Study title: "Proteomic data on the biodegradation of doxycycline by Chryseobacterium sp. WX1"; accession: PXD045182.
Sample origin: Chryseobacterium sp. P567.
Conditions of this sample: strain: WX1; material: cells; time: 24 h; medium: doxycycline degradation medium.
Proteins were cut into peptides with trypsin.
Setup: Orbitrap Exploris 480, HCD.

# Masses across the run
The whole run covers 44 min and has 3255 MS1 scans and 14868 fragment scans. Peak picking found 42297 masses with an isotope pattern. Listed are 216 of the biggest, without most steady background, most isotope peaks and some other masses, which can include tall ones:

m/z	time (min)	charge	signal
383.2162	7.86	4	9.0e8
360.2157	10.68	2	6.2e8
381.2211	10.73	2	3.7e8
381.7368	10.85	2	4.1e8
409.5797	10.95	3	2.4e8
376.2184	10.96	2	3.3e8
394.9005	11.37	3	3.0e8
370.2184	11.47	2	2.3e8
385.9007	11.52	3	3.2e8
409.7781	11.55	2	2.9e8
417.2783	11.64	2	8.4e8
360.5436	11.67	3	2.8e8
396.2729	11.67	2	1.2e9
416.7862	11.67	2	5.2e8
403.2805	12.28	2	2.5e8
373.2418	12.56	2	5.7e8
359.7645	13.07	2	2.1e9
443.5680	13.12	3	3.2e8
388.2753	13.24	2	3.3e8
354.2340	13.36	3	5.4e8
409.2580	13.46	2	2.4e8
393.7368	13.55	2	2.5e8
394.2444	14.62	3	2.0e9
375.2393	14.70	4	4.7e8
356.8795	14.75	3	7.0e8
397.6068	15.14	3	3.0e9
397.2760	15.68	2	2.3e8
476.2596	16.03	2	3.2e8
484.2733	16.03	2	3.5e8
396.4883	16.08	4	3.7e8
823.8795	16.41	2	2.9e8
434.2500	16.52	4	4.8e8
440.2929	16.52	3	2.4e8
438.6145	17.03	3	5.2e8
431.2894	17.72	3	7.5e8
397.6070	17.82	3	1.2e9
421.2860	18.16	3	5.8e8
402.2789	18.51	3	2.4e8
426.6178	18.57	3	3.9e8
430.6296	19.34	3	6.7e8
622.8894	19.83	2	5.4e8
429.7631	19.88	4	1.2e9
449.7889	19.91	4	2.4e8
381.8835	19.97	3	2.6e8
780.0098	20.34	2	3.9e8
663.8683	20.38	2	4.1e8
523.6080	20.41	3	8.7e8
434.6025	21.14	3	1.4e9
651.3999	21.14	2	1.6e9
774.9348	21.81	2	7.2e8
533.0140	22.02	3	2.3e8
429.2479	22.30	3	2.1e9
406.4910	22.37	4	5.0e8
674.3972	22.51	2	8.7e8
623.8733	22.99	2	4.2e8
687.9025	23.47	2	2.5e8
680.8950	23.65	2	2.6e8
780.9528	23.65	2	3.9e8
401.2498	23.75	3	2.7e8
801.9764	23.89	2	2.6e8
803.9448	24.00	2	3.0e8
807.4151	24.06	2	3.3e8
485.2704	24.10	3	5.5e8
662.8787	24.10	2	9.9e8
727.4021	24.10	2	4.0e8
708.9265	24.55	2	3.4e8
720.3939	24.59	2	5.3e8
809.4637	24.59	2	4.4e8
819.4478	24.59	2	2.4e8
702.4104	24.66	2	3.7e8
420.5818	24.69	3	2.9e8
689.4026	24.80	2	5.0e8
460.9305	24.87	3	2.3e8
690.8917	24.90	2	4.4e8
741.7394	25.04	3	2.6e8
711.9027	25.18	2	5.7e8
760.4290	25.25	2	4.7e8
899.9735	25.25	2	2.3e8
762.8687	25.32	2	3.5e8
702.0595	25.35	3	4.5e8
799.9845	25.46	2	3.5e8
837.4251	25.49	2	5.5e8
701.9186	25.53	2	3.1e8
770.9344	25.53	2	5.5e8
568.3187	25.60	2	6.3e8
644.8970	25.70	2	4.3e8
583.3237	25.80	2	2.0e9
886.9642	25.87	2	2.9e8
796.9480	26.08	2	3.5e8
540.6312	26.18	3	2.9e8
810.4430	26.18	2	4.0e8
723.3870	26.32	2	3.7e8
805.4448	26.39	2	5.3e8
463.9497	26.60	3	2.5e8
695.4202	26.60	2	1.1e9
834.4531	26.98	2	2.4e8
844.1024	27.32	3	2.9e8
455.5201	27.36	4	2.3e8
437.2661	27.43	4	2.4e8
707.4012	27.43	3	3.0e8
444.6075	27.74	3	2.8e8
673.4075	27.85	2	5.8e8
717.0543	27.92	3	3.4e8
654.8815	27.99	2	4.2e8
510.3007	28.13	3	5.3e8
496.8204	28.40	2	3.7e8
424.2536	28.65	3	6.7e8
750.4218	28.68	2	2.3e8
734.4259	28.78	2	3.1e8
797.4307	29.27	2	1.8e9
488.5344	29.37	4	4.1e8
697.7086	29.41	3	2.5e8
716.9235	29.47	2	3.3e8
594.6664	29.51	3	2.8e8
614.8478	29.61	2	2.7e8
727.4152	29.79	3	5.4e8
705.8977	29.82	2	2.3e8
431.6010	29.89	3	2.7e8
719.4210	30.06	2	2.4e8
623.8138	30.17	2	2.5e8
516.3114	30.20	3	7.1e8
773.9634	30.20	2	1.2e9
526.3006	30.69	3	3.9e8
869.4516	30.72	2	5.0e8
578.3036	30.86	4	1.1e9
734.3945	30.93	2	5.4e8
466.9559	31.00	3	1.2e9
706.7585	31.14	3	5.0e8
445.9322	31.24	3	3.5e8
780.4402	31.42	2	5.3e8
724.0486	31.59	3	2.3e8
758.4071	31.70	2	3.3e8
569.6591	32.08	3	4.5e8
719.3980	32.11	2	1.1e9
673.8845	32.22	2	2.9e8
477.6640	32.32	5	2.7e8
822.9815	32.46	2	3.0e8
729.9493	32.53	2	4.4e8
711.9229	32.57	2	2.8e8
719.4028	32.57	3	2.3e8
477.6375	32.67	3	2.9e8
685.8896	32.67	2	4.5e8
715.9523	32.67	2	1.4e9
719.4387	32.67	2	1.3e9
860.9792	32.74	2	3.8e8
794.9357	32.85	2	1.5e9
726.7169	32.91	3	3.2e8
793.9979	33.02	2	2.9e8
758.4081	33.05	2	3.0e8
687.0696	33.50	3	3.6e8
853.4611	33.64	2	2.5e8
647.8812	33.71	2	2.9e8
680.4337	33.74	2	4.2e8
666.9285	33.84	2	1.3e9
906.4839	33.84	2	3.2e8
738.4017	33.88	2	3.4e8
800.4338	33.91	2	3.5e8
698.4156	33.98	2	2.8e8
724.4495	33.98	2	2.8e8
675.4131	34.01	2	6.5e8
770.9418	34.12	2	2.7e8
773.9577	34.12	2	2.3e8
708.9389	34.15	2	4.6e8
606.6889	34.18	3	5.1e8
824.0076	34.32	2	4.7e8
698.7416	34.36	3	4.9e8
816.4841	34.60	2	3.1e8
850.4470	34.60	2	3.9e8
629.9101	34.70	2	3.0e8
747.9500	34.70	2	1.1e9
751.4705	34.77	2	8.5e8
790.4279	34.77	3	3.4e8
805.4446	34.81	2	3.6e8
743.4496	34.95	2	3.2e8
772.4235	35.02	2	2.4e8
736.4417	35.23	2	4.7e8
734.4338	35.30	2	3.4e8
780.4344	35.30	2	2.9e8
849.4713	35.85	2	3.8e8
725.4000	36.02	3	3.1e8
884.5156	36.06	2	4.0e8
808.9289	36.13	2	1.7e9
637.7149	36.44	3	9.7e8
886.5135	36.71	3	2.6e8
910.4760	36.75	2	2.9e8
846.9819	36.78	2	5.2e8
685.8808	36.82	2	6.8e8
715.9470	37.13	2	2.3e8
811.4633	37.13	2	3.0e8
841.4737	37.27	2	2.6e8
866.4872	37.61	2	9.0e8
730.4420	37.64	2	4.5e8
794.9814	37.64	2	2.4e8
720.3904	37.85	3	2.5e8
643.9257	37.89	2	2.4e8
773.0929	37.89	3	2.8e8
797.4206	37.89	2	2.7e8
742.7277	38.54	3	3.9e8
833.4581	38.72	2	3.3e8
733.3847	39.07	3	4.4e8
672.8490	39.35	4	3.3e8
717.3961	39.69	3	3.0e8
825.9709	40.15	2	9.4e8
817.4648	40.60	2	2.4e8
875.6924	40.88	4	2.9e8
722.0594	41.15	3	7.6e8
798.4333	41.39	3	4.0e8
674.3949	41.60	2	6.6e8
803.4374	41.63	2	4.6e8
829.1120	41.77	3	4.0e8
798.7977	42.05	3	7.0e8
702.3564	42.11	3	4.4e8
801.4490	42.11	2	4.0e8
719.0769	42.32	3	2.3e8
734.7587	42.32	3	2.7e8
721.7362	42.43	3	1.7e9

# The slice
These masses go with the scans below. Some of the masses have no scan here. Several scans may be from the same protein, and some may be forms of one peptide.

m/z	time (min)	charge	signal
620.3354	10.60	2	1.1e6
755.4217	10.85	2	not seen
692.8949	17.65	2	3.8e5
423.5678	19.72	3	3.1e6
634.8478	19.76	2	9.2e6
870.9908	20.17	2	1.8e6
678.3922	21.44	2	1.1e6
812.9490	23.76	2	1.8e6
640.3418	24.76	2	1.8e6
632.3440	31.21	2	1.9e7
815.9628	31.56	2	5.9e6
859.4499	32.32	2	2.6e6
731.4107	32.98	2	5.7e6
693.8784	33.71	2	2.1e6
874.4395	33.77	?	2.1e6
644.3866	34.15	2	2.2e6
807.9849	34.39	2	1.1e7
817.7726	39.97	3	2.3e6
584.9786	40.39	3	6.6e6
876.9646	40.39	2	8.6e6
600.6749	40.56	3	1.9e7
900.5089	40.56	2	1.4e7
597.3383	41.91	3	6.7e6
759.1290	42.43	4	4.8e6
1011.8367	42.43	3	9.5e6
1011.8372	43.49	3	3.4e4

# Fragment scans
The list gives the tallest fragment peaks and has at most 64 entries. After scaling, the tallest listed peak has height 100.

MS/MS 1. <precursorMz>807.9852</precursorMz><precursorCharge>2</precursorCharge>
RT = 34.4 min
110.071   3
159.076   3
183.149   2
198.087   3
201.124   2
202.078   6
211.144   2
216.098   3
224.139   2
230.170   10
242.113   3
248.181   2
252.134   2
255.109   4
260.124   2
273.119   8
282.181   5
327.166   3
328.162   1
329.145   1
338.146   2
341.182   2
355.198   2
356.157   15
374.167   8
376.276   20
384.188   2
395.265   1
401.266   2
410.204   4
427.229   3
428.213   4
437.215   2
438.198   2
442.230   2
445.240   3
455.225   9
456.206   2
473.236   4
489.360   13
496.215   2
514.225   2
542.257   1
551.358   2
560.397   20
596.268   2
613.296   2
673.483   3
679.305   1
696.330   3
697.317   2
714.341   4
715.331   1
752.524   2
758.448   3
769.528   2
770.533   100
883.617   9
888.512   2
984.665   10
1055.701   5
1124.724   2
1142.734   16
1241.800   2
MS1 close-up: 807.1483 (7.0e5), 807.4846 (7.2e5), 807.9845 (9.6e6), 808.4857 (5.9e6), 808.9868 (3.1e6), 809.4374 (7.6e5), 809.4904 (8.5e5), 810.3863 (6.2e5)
Proposed sequence: TGNTVSATIPIALK(tmt) 0.99
Protein: Ketoacyl-ACP synthase III (EU348_17395, A0A411DR63, Chryseobacterium indologenes)
Peak assignments: 159.076 = b2+, 183.149 = int. IP-CO, 198.087 = int. NT-H2O, 201.124 = int. TV, 211.144 = int. IP, 216.098 = int. NT, 230.170 = tag ion, 242.113 = int. SAT-H2O, 255.109 = b3-H2O+, 260.124 = int. SAT, 273.119 = b3+, 282.181 = int. PIA, 356.157 = b4-H2O+, 374.167 = b4+, 376.276 = y1+, 395.265 = int. IPIA, 445.240 = a5+, 455.225 = b5-H2O+, 456.206 = b5-NH3+, 473.236 = b5+, 489.360 = y2+, 542.257 = b6-H2O+, 560.397 = y3+, 613.296 = b7-H2O+, 673.483 = y4+, 714.341 = b8-H2O+, 715.331 = b8-NH3+, 770.533 = y5+, 883.617 = y6+, 984.665 = y7+, 1055.701 = y8+, 1124.724 = y9-H2O+, 1142.734 = y9+, 1241.800 = y10+

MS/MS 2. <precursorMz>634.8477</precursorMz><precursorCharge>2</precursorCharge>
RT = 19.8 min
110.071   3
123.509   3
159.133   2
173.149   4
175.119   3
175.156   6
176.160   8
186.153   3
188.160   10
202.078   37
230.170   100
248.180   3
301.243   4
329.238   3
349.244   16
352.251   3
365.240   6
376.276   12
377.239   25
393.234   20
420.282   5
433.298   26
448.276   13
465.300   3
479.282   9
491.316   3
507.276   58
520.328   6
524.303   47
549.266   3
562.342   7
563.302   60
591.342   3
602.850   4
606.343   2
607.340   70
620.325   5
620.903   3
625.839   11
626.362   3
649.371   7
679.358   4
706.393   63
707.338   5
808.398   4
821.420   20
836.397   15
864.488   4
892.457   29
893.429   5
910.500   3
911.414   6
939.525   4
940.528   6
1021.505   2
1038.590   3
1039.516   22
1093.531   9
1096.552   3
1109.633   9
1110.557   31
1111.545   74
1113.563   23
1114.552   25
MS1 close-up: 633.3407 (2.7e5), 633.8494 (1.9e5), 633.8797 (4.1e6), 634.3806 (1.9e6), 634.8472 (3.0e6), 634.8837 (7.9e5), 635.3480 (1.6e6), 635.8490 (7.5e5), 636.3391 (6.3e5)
Proposed sequence: (tmt)-FADGSEGK(tmt) 0.99
Protein: M13 family peptidase (EU348_16580, A0A411DQR6, Chryseobacterium indologenes)
Peak assignments: 230.170 = tag ion, 349.244 = a1+, 376.276 = y1+, 377.239 = b1+, 420.282 = a2+, 433.298 = y2+, 448.276 = b2+, 562.342 = y3+, 563.302 = b3+, 620.325 = b4+, 625.839 = parent-H2O++, 649.371 = y4+, 706.393 = y5+, 821.420 = y6+, 836.397 = b6+, 892.457 = y7+

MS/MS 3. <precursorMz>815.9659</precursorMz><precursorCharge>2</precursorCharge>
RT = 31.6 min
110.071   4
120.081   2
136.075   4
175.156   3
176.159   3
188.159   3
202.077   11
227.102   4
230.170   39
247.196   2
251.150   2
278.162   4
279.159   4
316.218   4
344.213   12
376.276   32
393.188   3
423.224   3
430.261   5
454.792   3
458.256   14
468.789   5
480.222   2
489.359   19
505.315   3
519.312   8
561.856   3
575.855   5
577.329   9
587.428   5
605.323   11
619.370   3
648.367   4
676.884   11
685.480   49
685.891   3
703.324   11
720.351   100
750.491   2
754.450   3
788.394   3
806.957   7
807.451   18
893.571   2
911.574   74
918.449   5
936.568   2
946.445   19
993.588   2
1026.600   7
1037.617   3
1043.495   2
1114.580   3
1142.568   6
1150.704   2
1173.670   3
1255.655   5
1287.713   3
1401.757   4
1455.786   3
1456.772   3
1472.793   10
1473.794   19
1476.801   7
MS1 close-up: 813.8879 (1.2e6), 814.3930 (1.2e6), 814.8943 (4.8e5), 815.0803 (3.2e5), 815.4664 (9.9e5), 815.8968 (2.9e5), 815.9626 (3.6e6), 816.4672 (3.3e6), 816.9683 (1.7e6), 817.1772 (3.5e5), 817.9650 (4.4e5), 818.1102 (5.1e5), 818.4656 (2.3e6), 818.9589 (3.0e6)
Proposed sequence: (tmt)-NNFDPEPVLK(tmt) 0.99
Protein: DNA-binding response regulator (EG352_09415, A0AAD0YW08, Chryseobacterium indologenes)
Peak assignments: 120.081 = F immonium, 227.102 = int. PE, 230.170 = tag ion, 316.218 = a1+, 344.213 = b1+, 376.276 = y1+, 423.224 = int. PEPV, 430.261 = a2+, 458.256 = b2+, 489.359 = y2+, 577.329 = a3+, 605.323 = b3+, 685.480 = y4+, 703.324 = b4-NH3+, 720.351 = b4+, 806.957 = parent-H2O++, 807.451 = parent-NH3++, 893.571 = y6-H2O+, 911.574 = y6+, 918.449 = a6+, 946.445 = b6+, 1026.600 = y7+, 1043.495 = b7+, 1142.568 = b8+, 1173.670 = y8+, 1255.655 = b9+, 1287.713 = y9+

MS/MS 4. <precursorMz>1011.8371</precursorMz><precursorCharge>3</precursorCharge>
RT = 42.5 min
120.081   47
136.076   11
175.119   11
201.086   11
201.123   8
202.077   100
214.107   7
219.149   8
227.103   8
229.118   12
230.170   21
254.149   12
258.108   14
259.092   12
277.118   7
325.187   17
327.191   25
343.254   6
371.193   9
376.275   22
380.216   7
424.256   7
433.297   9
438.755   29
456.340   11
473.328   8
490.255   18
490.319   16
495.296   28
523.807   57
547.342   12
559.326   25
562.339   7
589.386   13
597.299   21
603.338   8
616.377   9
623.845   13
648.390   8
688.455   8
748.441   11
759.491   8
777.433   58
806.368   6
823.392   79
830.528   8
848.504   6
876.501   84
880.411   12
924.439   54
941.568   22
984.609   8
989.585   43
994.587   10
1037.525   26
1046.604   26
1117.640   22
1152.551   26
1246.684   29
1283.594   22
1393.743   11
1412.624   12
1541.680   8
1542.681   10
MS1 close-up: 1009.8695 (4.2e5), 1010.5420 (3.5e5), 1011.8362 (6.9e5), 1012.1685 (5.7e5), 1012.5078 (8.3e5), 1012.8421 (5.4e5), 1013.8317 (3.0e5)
Proposed sequence: (tmt)-GFITEVIGAEFVEEMDITPESSFTR 0.99
Protein: Acyl carrier protein (EU348_06890, A0A411DKM9, Chryseobacterium indologenes)
Peak assignments: 120.081 = F immonium, 175.119 = y1+, 201.086 = int. AE, 201.123 = int. EV-CO, 227.103 = int. PE, 229.118 = int. EV, 230.170 = tag ion, 258.108 = int. GAE, 259.092 = int. EE, 277.118 = int. EF, 371.193 = int. IGAE, 547.342 = b3+, 597.299 = y5+, 648.390 = b4+, 777.433 = b5+, 806.368 = y7-NH3+, 823.392 = y7+, 848.504 = a6+, 876.501 = b6+, 924.439 = y8+, 989.585 = b7+, 1037.525 = y9+, 1046.604 = b8+, 1117.640 = b9+, 1152.551 = y10+, 1246.684 = b10+, 1283.594 = y11+, 1393.743 = b11+, 1412.624 = y12+, 1541.680 = y13+, 1542.681 = y13+ isotope

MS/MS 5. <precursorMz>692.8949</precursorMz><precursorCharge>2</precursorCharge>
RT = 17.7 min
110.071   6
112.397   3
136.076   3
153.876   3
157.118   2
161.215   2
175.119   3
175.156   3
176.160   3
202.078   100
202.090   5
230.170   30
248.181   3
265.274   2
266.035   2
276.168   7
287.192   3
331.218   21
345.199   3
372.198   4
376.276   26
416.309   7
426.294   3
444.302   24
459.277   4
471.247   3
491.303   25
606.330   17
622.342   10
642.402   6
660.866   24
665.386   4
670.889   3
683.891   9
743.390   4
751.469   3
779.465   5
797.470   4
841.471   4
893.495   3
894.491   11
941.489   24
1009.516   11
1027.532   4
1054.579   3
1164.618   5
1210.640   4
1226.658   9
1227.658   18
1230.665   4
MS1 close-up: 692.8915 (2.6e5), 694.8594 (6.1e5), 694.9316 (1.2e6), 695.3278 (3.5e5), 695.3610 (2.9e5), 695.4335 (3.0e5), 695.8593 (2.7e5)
Proposed sequence: (tmt)-TLPTHN(deam)DK(tmt) 0.99
Protein: Polysaccharide biosynthesis protein (EU348_05115, A0A411DJQ9, Chryseobacterium indologenes)
Peak assignments: 110.071 = H immonium, 230.170 = tag ion, 331.218 = b1+, 372.198 = y4++, 376.276 = y1+, 416.309 = a2+, 426.294 = b2-H2O+, 444.302 = b2+, 471.247 = y6++, 491.303 = y2+, 606.330 = y3+, 642.402 = b4+, 683.891 = parent-H2O++, 743.390 = y4+, 751.469 = a5+, 779.465 = b5+, 894.491 = b6+, 941.489 = y6+, 1009.516 = b7+, 1054.579 = y7+

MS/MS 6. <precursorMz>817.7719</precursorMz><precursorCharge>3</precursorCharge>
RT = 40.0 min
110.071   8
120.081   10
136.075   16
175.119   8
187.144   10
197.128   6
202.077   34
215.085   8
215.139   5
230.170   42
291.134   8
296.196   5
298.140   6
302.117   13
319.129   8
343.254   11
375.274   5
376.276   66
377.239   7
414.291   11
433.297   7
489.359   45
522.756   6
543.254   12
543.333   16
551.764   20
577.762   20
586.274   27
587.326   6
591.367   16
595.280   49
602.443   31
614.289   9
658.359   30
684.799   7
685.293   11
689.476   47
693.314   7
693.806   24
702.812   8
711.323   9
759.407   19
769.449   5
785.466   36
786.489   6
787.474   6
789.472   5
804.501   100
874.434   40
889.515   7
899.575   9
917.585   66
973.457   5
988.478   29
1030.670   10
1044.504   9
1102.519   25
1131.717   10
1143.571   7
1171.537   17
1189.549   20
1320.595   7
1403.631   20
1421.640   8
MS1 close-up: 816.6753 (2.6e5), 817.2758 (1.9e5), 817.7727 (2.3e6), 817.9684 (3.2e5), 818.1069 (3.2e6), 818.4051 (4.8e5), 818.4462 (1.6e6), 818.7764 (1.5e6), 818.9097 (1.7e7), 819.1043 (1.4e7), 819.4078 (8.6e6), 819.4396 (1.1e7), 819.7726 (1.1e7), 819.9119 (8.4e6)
Proposed sequence: (tmt)-LAEDTDNNSMTILN(deam)SLLK(tmt) 0.99
Protein: M13 family peptidase (EU348_16580, A0A411DQR6, Chryseobacterium indologenes)
Peak assignments: 187.144 = int. TI-CO, 197.128 = int. TI-H2O, 215.139 = int. TI, 230.170 = tag ion, 343.254 = b1+, 376.276 = y1+, 414.291 = b2+, 489.359 = y2+, 543.333 = b3+, 602.443 = y3+, 658.359 = b4+, 689.476 = y4+, 759.407 = b5+, 786.489 = y5-H2O+, 787.474 = y5-NH3+, 804.501 = y5+, 874.434 = b6+, 899.575 = y6-H2O+, 917.585 = y6+, 988.478 = b7+, 1030.670 = y7+, 1102.519 = b8+, 1131.717 = y8+, 1171.537 = b9-H2O+, 1189.549 = b9+, 1320.595 = b10+, 1403.631 = b11-H2O+, 1421.640 = b11+

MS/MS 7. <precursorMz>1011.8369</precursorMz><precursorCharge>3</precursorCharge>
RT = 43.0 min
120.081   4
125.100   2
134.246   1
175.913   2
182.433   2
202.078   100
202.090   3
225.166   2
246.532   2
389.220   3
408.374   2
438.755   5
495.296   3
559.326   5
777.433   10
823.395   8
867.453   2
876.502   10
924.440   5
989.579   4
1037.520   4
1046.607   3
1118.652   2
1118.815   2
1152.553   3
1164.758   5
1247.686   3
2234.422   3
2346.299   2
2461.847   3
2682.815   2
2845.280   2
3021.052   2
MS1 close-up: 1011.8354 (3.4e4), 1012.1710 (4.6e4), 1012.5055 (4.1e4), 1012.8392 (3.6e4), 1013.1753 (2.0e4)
Same precursor as scan 4. Shared peaks include scan 4's b5+, b6+, b7+, b8+, y7+, y8+, y9+ and y10+.
Proposed sequence: (tmt)-GFITEVIGAEFVEEMDITPESSFTR 0.90
Protein: Acyl carrier protein (EU348_06890, A0A411DKM9, Chryseobacterium indologenes)
Peak assignments: 120.081 = F immonium, 777.433 = b5+, 823.395 = y7+, 876.502 = b6+, 924.440 = y8+, 989.579 = b7+, 1037.520 = y9+, 1046.607 = b8+, 1152.553 = y10+

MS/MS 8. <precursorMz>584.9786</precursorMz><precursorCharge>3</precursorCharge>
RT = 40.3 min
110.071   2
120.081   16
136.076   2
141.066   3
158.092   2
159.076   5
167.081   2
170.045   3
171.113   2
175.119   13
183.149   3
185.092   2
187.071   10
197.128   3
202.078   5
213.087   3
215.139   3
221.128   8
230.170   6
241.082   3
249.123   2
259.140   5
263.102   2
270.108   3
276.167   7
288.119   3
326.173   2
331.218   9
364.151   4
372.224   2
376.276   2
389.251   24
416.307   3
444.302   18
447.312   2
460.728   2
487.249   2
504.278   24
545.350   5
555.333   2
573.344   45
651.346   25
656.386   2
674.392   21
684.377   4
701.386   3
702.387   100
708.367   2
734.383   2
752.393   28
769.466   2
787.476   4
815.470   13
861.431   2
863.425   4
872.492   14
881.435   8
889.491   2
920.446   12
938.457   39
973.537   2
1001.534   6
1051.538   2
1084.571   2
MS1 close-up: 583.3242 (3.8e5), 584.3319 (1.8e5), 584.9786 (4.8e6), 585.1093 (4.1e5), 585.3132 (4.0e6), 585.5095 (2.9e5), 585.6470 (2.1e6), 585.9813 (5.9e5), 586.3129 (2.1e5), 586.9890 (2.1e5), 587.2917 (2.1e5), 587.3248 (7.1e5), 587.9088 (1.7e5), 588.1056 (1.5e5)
Proposed sequence: (tmt)-TLEEIGETFDLTR 0.99
Protein: RpoD (rpoD, Q5ICN6, Chryseobacterium indologenes)
Peak assignments: 120.081 = F immonium, 158.092 = y1-NH3+, 159.076 = int. GE-CO, 171.113 = int. IG, 175.119 = y1+, 187.071 = int. GE, 197.128 = int. LT-H2O, 215.139 = int. LT, 221.128 = int. TF-CO, 230.170 = tag ion, 249.123 = int. TF, 259.140 = y2-NH3+, 263.102 = int. FD, 270.108 = int. GET-H2O, 276.167 = y2+, 288.119 = int. GET, 326.173 = y5++, 331.218 = b1+, 364.151 = int. TFD, 372.224 = y3-NH3+, 389.251 = y3+, 416.307 = a2+, 444.302 = b2+, 460.728 = y8-H2O++, 487.249 = y4-NH3+, 504.278 = y4+, 545.350 = a3+, 555.333 = b3-H2O+, 573.344 = b3+, 651.346 = y5+, 674.392 = a4+, 684.377 = b4-H2O+, 702.387 = b4+, 734.383 = y6-H2O+, 752.393 = y6+, 787.476 = a5+, 815.470 = b5+, 863.425 = y7-H2O+, 872.492 = b6+, 881.435 = y7+, 920.446 = y8-H2O+, 938.457 = y8+, 973.537 = a7+, 1001.534 = b7+, 1051.538 = y9+, 1084.571 = b8-H2O+

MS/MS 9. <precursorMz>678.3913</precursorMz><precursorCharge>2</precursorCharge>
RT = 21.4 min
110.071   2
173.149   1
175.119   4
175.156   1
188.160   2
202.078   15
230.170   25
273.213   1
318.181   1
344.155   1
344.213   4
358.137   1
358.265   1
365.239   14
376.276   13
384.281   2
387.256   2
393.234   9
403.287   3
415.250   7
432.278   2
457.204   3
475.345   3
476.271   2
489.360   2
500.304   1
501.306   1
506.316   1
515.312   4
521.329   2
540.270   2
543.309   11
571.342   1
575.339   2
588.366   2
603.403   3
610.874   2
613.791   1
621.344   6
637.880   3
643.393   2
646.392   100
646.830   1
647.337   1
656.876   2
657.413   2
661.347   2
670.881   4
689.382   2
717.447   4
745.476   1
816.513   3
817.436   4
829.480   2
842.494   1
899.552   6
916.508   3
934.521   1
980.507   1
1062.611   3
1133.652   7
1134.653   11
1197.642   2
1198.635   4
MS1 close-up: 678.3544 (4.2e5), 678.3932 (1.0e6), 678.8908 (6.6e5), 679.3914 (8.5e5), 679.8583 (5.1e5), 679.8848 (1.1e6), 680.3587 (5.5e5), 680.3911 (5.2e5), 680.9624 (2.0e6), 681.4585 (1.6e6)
Proposed sequence: (tmt)-YM(ox)VNQVK(tmt) 0.99
Protein: M13 family peptidase (EU348_16580, A0A411DQR6, Chryseobacterium indologenes)
Peak assignments: 230.170 = tag ion, 358.265 = y1-H2O+, 365.239 = a1+, 376.276 = y1+, 393.234 = b1+, 475.345 = y2+, 476.271 = b2-CH4SO+, 540.270 = b2+, 575.339 = b3-CH4SO+, 603.403 = y3+, 646.392 = parent-CH4SO++, 689.382 = b4-CH4SO+, 717.447 = y4+, 816.513 = y5+, 817.436 = b5-CH4SO+, 899.552 = y6-CH4SO+, 916.508 = b6-CH4SO+, 980.507 = b6+

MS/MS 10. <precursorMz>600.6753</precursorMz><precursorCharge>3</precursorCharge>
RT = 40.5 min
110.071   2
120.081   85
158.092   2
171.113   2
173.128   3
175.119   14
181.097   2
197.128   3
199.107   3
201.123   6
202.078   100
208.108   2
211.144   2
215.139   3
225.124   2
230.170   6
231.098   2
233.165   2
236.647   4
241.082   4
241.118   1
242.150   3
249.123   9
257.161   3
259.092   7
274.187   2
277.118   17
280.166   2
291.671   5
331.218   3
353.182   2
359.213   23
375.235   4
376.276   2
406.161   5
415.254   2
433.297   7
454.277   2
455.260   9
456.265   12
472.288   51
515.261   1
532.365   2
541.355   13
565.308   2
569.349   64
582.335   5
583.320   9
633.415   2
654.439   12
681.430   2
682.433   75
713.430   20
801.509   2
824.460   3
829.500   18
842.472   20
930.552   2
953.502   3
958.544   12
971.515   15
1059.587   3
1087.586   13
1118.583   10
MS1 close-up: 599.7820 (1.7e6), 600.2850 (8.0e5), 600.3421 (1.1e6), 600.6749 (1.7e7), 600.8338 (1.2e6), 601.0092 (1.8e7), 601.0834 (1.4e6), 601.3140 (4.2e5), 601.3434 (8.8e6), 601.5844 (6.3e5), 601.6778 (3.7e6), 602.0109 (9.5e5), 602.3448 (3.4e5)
Proposed sequence: (tmt)-EPLIFEEIQPTVR 0.99
Protein: succinate dehydrogenase (EU348_04610, A0A411DJG2, Chryseobacterium indologenes)
Peak assignments: 120.081 = F immonium, 158.092 = y1-NH3+, 171.113 = int. PT-CO, 173.128 = int. TV-CO, 175.119 = y1+, 181.097 = int. PT-H2O, 199.107 = int. PT, 201.123 = int. TV, 211.144 = int. PL, 230.170 = tag ion, 231.098 = int. EE-CO, 236.647 = y4++, 241.082 = int. EE-H2O, 242.150 = int. IQ, 249.123 = int. FE-CO, 257.161 = y2-NH3+, 259.092 = int. EE, 274.187 = y2+, 277.118 = int. FE, 291.671 = y5-H2O++, 331.218 = a1+, 359.213 = b1+, 375.235 = y3+, 406.161 = int. FEE, 454.277 = y4-H2O+, 455.260 = y4-NH3+, 456.265 = b2+, 472.288 = y4+, 541.355 = a3+, 569.349 = b3+, 582.335 = y5-H2O+, 583.320 = y5-NH3+, 654.439 = a4+, 682.433 = b4+, 713.430 = y6+, 801.509 = a5+, 824.460 = y7-H2O+, 829.500 = b5+, 842.472 = y7+, 930.552 = a6+, 953.502 = y8-H2O+, 958.544 = b6+, 971.515 = y8+, 1059.587 = a7+, 1087.586 = b7+, 1118.583 = y9+

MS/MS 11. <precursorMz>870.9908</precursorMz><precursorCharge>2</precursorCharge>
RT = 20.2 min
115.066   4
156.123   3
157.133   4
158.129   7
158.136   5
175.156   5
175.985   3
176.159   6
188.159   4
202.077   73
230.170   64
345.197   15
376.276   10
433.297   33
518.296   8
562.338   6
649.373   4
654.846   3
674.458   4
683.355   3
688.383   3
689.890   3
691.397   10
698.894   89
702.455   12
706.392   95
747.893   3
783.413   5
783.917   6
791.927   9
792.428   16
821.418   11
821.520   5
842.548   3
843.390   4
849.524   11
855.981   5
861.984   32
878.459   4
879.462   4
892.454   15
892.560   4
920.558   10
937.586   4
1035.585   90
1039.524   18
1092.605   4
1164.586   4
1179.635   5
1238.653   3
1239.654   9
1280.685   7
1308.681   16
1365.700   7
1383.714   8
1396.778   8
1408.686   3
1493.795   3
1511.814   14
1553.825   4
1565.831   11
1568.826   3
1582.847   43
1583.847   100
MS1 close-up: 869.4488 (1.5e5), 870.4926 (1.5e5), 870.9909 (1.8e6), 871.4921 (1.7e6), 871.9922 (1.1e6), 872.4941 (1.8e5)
Compared with scan 2, the neutral mass is about 472.29 Da heavier. The peaks in common include scan 2's y1+, y2+, y3+, y4+, y5+, y6+ and y7+. Moved by the same mass: that scan's b1+ to 849.524 (b3+ here), b2+ to 920.558 (b4+ here), b3+ to 1035.585 (b5+ here), b4+ to 1092.605 (b6+ here), b6+ to 1308.681 (b8+ here).
Proposed sequence: (tmt)-DK(tmt)FADGSEGK(tmt) 0.99
Protein: M13 family peptidase (EU348_16580, A0A411DQR6, Chryseobacterium indologenes)
Peak assignments: 230.170 = tag ion, 345.197 = b1+, 376.276 = y1+, 433.297 = y2+, 518.296 = b5++, 562.338 = y3+, 649.373 = y4+, 654.846 = b8++, 674.458 = a2+, 683.355 = b9++, 688.383 = y5-H2O+, 689.890 = y9-H2O++, 691.397 = int. K(tmt)FAD, 698.894 = y9++, 702.455 = b2+, 706.392 = y5+, 821.418 = y6+, 821.520 = a3+, 849.524 = b3+, 861.984 = parent-H2O++, 892.454 = y7+, 892.560 = a4+, 920.558 = b4+, 1035.585 = b5+, 1039.524 = y8+, 1092.605 = b6+, 1179.635 = b7+, 1280.685 = a8+, 1308.681 = b8+, 1365.700 = b9+, 1396.778 = y9+

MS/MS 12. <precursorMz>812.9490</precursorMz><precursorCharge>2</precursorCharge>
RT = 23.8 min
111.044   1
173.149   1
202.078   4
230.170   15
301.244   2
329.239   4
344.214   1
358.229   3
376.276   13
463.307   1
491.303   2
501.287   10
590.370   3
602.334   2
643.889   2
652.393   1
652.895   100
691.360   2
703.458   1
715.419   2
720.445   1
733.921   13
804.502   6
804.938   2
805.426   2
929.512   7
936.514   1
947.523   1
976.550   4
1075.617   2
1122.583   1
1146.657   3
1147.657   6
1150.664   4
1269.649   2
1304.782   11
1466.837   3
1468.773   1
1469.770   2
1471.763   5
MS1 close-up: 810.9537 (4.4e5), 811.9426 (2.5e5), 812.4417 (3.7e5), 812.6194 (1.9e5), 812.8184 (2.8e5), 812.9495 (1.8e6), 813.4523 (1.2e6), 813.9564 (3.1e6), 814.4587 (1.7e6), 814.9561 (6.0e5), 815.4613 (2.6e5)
Proposed sequence: (tmt)-NTEAIAEYQK(tmt) 0.50 or (tmt)-NTEALAEYQK(tmt) 0.10 or another sequence or form 0.40
The I/L forms fit the peaks equally well.
Protein: M13 family peptidase (EU348_16580, A0A411DQR6, Chryseobacterium indologenes), if the peptide is right
Peak assignments, assuming the first: 230.170 = tag ion, 344.214 = b1+, 376.276 = y1+

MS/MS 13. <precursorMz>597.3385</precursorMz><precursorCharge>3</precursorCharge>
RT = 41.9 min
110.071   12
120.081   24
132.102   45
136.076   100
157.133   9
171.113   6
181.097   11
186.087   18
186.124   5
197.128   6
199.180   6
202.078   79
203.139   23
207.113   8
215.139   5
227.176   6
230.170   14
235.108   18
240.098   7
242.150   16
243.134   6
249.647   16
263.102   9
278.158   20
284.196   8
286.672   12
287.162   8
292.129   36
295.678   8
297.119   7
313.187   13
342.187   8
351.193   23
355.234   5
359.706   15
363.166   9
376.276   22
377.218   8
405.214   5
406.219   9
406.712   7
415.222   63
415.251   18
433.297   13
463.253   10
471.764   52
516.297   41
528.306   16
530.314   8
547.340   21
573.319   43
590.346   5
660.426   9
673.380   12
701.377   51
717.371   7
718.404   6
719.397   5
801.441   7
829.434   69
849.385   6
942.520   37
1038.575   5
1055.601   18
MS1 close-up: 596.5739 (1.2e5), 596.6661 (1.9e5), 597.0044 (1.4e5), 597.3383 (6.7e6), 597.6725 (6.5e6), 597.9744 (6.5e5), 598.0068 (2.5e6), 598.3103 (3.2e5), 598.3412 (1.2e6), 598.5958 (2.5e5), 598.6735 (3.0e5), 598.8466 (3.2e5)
Proposed sequence: (tmt)-GQTGQQLLLGAYQAL 0.99
Protein: succinate dehydrogenase (EU348_04610, A0A411DJG2, Chryseobacterium indologenes)
Peak assignments: 132.102 = y1+, 136.076 = Y immonium, 203.139 = y2+, 230.170 = tag ion, 242.150 = int. LGA, 284.196 = int. LLG, 292.129 = int. GAY, 313.187 = y3-H2O+, 355.234 = int. QLL, 363.166 = int. AYQ, 405.214 = int. LGAY, 415.251 = b2+, 516.297 = b3+, 573.319 = b4+, 673.380 = a5+, 701.377 = b5+, 801.441 = a6+, 829.434 = b6+, 942.520 = b7+, 1038.575 = b8-NH3+, 1055.601 = b8+

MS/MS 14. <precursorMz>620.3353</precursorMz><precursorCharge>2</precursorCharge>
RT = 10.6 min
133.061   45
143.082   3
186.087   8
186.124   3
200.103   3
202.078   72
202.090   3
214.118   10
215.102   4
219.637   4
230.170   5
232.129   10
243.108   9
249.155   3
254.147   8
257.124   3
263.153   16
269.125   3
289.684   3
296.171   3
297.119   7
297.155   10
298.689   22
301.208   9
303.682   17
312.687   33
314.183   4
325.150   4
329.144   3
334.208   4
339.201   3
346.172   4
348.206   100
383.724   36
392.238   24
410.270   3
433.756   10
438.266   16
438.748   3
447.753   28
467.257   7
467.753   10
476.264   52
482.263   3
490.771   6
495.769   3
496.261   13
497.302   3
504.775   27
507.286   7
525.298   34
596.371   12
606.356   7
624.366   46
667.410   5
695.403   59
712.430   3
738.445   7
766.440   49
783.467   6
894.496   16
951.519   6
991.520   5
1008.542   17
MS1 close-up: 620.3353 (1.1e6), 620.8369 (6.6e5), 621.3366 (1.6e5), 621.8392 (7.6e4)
Proposed sequence: (tmt)-AHSVAAQGGVN 0.99
Protein: succinate dehydrogenase (EU348_04610, A0A411DJG2, Chryseobacterium indologenes)
Peak assignments: 133.061 = y1+, 143.082 = int. AA, 186.087 = int. QG, 200.103 = int. AQ, 214.118 = y2-H2O+, 215.102 = y2-NH3+, 230.170 = tag ion, 232.129 = y2+, 243.108 = int. QGG, 257.124 = int. AQG, 301.208 = b1+, 329.144 = y4-NH3+, 339.201 = b5-H2O++, 346.172 = y4+, 348.206 = b5++, 383.724 = b6++, 410.270 = a2+, 438.266 = b2+, 438.748 = b7-H2O++, 447.753 = b7++, 467.257 = b8-H2O++, 467.753 = b8-NH3++, 476.264 = b8++, 495.769 = b9-H2O++, 496.261 = b9-NH3++, 497.302 = a3+, 504.775 = b9++, 507.286 = b3-H2O+, 525.298 = b3+, 596.371 = a4+, 606.356 = b4-H2O+, 624.366 = b4+, 667.410 = a5+, 695.403 = b5+, 738.445 = a6+, 766.440 = b6+, 894.496 = b7+, 951.519 = b8+, 991.520 = b9-NH3+, 1008.542 = b9+

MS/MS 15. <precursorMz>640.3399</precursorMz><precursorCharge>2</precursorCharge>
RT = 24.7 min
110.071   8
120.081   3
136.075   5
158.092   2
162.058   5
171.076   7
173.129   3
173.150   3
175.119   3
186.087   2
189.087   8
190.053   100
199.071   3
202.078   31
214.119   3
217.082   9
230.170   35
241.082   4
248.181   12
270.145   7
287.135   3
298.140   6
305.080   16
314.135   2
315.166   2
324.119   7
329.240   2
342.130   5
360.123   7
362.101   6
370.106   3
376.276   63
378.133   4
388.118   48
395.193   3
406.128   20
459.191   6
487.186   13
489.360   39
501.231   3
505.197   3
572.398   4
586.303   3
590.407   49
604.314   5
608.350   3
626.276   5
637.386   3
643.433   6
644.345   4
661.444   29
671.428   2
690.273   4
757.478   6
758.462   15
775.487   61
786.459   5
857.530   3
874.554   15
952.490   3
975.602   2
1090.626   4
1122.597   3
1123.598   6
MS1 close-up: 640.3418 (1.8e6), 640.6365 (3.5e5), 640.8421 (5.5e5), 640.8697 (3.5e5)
Proposed sequence: (ac)-M(ox)DTVNATLK(tmt) 0.99
Protein: Acyl carrier protein (EU348_06890, A0A411DKM9, Chryseobacterium indologenes)
Peak assignments: 158.092 = int. NA-CO, 162.058 = a1+, 186.087 = int. NA, 189.087 = int. DT-CO, 190.053 = b1+, 199.071 = int. DT-H2O, 214.119 = int. VN, 217.082 = int. DT, 230.170 = tag ion, 241.082 = b2-CH4SO+, 287.135 = int. NAT, 305.080 = b2+, 315.166 = int. TVN, 342.130 = b3-CH4SO+, 376.276 = y1+, 378.133 = a3+, 388.118 = b3-H2O+, 406.128 = b3+, 487.186 = b4-H2O+, 489.360 = y2+, 505.197 = b4+, 572.398 = y3-H2O+, 590.407 = y3+, 626.276 = b6-CH4SO+, 643.433 = y4-H2O+, 661.444 = y4+, 690.273 = b6+, 757.478 = y5-H2O+, 758.462 = y5-NH3+, 775.487 = y5+, 857.530 = y6-NH3+, 874.554 = y6+, 975.602 = y7+, 1090.626 = y8+

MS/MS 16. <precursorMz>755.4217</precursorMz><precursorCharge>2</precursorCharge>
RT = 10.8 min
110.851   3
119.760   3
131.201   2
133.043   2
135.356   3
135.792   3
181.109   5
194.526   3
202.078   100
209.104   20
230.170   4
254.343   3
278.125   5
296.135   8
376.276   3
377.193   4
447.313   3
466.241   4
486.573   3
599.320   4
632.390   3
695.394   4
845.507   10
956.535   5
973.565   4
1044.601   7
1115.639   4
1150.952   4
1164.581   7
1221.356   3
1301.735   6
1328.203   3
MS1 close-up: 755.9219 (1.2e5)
Proposed sequence: AHSVAAQGGVNAAK(tmt) 0.99
Protein: succinate dehydrogenase (EU348_04610, A0A411DJG2, Chryseobacterium indologenes)
Peak assignments: 181.109 = a2+, 209.104 = b2+, 230.170 = tag ion, 278.125 = b3-H2O+, 296.135 = b3+, 376.276 = y1+, 377.193 = b4-H2O+, 447.313 = y2+, 466.241 = b5+, 632.390 = y4+, 845.507 = y7+, 956.535 = y8-NH3+, 973.565 = y8+, 1044.601 = y9+, 1115.639 = y10+, 1301.735 = y12+

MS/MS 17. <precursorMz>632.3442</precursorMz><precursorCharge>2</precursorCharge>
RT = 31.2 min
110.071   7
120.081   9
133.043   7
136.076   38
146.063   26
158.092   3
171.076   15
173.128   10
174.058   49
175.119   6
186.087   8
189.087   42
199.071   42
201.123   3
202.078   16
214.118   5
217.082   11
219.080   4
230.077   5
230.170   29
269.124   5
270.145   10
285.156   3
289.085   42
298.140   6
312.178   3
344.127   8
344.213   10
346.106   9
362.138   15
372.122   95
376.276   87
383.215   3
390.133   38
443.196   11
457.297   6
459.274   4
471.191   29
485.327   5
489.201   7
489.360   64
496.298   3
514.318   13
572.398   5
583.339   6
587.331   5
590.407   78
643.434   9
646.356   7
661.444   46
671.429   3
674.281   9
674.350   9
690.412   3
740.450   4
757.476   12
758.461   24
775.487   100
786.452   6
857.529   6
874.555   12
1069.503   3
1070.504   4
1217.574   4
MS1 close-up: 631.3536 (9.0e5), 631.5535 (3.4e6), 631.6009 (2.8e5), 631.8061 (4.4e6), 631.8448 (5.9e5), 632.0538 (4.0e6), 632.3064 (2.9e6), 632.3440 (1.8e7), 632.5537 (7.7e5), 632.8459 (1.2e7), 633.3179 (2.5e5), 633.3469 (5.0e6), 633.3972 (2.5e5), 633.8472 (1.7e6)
Relative to scan 15, the neutral mass is about 15.99 Da lighter. Recurring here: that scan's y1+, y2+, y3+, y4+, y5+ and y6+. Shifted by that mass: scan 15's b1+ to 174.058, b2+ to 289.085, b3+ to 390.133, b4+ to 489.201, b6+ to 674.281.
Proposed sequence: (ac)-MDTVNATLK(tmt) 0.99
Protein: Acyl carrier protein (EU348_06890, A0A411DKM9, Chryseobacterium indologenes)
Peak assignments: 146.063 = a1+, 158.092 = int. NA-CO, 173.128 = int. TV-CO, 174.058 = b1+, 186.087 = int. NA, 189.087 = int. DT-CO, 199.071 = int. DT-H2O, 201.123 = int. TV, 214.118 = int. VN, 217.082 = int. DT, 230.170 = tag ion, 285.156 = int. VNA, 289.085 = b2+, 362.138 = a3+, 372.122 = b3-H2O+, 376.276 = y1+, 390.133 = b3+, 471.191 = b4-H2O+, 489.201 = b4+, 489.360 = y2+, 572.398 = y3-H2O+, 590.407 = y3+, 643.434 = y4-H2O+, 661.444 = y4+, 674.281 = b6+, 757.476 = y5-H2O+, 758.461 = y5-NH3+, 775.487 = y5+, 857.529 = y6-NH3+, 874.555 = y6+

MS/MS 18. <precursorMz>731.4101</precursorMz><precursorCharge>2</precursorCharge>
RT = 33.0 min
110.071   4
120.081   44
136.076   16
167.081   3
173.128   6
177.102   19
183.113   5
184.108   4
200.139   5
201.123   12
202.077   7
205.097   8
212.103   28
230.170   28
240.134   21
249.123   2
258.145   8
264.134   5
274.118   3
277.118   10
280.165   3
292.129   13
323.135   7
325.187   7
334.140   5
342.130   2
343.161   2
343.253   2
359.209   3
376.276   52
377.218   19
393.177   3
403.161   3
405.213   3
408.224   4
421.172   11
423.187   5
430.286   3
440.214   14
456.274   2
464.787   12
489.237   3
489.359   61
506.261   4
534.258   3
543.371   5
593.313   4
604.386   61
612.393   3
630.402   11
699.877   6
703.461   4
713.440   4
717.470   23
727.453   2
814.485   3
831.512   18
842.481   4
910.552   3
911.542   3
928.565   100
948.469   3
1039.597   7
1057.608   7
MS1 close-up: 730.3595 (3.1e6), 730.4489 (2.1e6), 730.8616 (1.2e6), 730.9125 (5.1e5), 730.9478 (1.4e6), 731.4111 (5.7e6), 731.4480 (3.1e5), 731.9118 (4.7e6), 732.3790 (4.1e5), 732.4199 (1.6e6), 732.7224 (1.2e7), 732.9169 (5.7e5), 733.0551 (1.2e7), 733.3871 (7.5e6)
Proposed sequence: LSGFEPNIDIK(tmt) 0.99
Protein: Polysaccharide biosynthesis protein (EU348_05115, A0A411DJQ9, Chryseobacterium indologenes)
Peak assignments: 120.081 = F immonium, 173.128 = a2+, 177.102 = int. GF-CO, 183.113 = b2-H2O+, 184.108 = int. PN-CO, 201.123 = b2+, 205.097 = int. GF, 212.103 = int. PN, 230.170 = tag ion, 240.134 = b3-H2O+, 249.123 = int. FE-CO, 258.145 = b3+, 274.118 = int. SGF-H2O, 277.118 = int. FE, 292.129 = int. SGF, 325.187 = int. PNI, 334.140 = int. GFE, 343.161 = int. NID, 376.276 = y1+, 377.218 = a4+, 405.213 = b4+, 421.172 = int. SGFE, 440.214 = int. PNID, 456.274 = y6-NH3++, 464.787 = y6++, 489.359 = y2+, 506.261 = a5+, 534.258 = b5+, 604.386 = y3+, 717.470 = y4+, 814.485 = y5-NH3+, 831.512 = y5+, 910.552 = y6-H2O+, 911.542 = y6-NH3+, 928.565 = y6+, 1039.597 = y7-H2O+, 1057.608 = y7+

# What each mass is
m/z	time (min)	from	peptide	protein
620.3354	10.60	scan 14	(tmt)-AHSVAAQGGVN	succinate dehydrogenase (A0A411DJG2)
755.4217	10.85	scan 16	AHSVAAQGGVNAAK(tmt)	succinate dehydrogenase (A0A411DJG2)
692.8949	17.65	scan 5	(tmt)-TLPTHN(deam)DK(tmt)	Polysaccharide biosynthesis protein (A0A411DJQ9)
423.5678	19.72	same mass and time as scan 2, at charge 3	(tmt)-FADGSEGK(tmt)	M13 family peptidase (A0A411DQR6)
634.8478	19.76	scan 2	(tmt)-FADGSEGK(tmt)	M13 family peptidase (A0A411DQR6)
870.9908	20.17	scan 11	(tmt)-DK(tmt)FADGSEGK(tmt)	M13 family peptidase (A0A411DQR6)
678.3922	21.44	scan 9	(tmt)-YM(ox)VNQVK(tmt)	M13 family peptidase (A0A411DQR6)
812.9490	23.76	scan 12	(tmt)-NTEAIAEYQK(tmt) (only a guess)	M13 family peptidase (A0A411DQR6), if the peptide is right
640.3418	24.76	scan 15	(ac)-M(ox)DTVNATLK(tmt)	Acyl carrier protein (A0A411DKM9)
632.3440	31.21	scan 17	(ac)-MDTVNATLK(tmt)	Acyl carrier protein (A0A411DKM9)
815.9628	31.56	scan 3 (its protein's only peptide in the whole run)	(tmt)-NNFDPEPVLK(tmt)	DNA-binding response regulator (A0AAD0YW08) (rests on one peptide)
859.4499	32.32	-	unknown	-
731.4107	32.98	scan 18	LSGFEPNIDIK(tmt)	Polysaccharide biosynthesis protein (A0A411DJQ9)
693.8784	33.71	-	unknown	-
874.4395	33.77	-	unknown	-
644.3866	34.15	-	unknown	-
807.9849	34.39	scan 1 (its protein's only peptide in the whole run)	TGNTVSATIPIALK(tmt)	Ketoacyl-ACP synthase III (A0A411DR63) (rests on one peptide)
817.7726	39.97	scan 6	(tmt)-LAEDTDNNSMTILN(deam)SLLK(tmt)	M13 family peptidase (A0A411DQR6)
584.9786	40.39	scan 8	(tmt)-TLEEIGETFDLTR	rpoD
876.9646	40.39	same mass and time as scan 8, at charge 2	(tmt)-TLEEIGETFDLTR	rpoD
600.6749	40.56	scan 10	(tmt)-EPLIFEEIQPTVR	succinate dehydrogenase (A0A411DJG2)
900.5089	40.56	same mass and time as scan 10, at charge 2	(tmt)-EPLIFEEIQPTVR	succinate dehydrogenase (A0A411DJG2)
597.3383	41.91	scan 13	(tmt)-GQTGQQLLLGAYQAL	succinate dehydrogenase (A0A411DJG2)
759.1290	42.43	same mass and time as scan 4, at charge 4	(tmt)-GFITEVIGAEFVEEMDITPESSFTR	Acyl carrier protein (A0A411DKM9)
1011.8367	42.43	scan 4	(tmt)-GFITEVIGAEFVEEMDITPESSFTR	Acyl carrier protein (A0A411DKM9)
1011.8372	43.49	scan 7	(tmt)-GFITEVIGAEFVEEMDITPESSFTR	Acyl carrier protein (A0A411DKM9)

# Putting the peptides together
- Scans 2, 6, 9 and 11: 4 peptides of M13 family peptidase (EU348_16580, A0A411DQR6, Chryseobacterium indologenes). These scans cover residues 80-107 and 635-641 of its 685 residues. Scan 12 may belong here too.
- Scans 4, 7, 15 and 17: 2 peptides of Acyl carrier protein (EU348_06890, A0A411DKM9, Chryseobacterium indologenes). These scans cover residues 1-9 and 21-45 of its 99 residues.
- Scans 5 and 18: 2 peptides of Polysaccharide biosynthesis protein (EU348_05115, A0A411DJQ9, Chryseobacterium indologenes). These scans cover residues 546-556 and 579-586 of its 642 residues.
- Scans 10, 13, 14 and 16: 4 peptides of succinate dehydrogenase (EU348_04610, A0A411DJG2, Chryseobacterium indologenes). These scans cover residues 71-84, 160-174 and 623-635 of its 638 residues.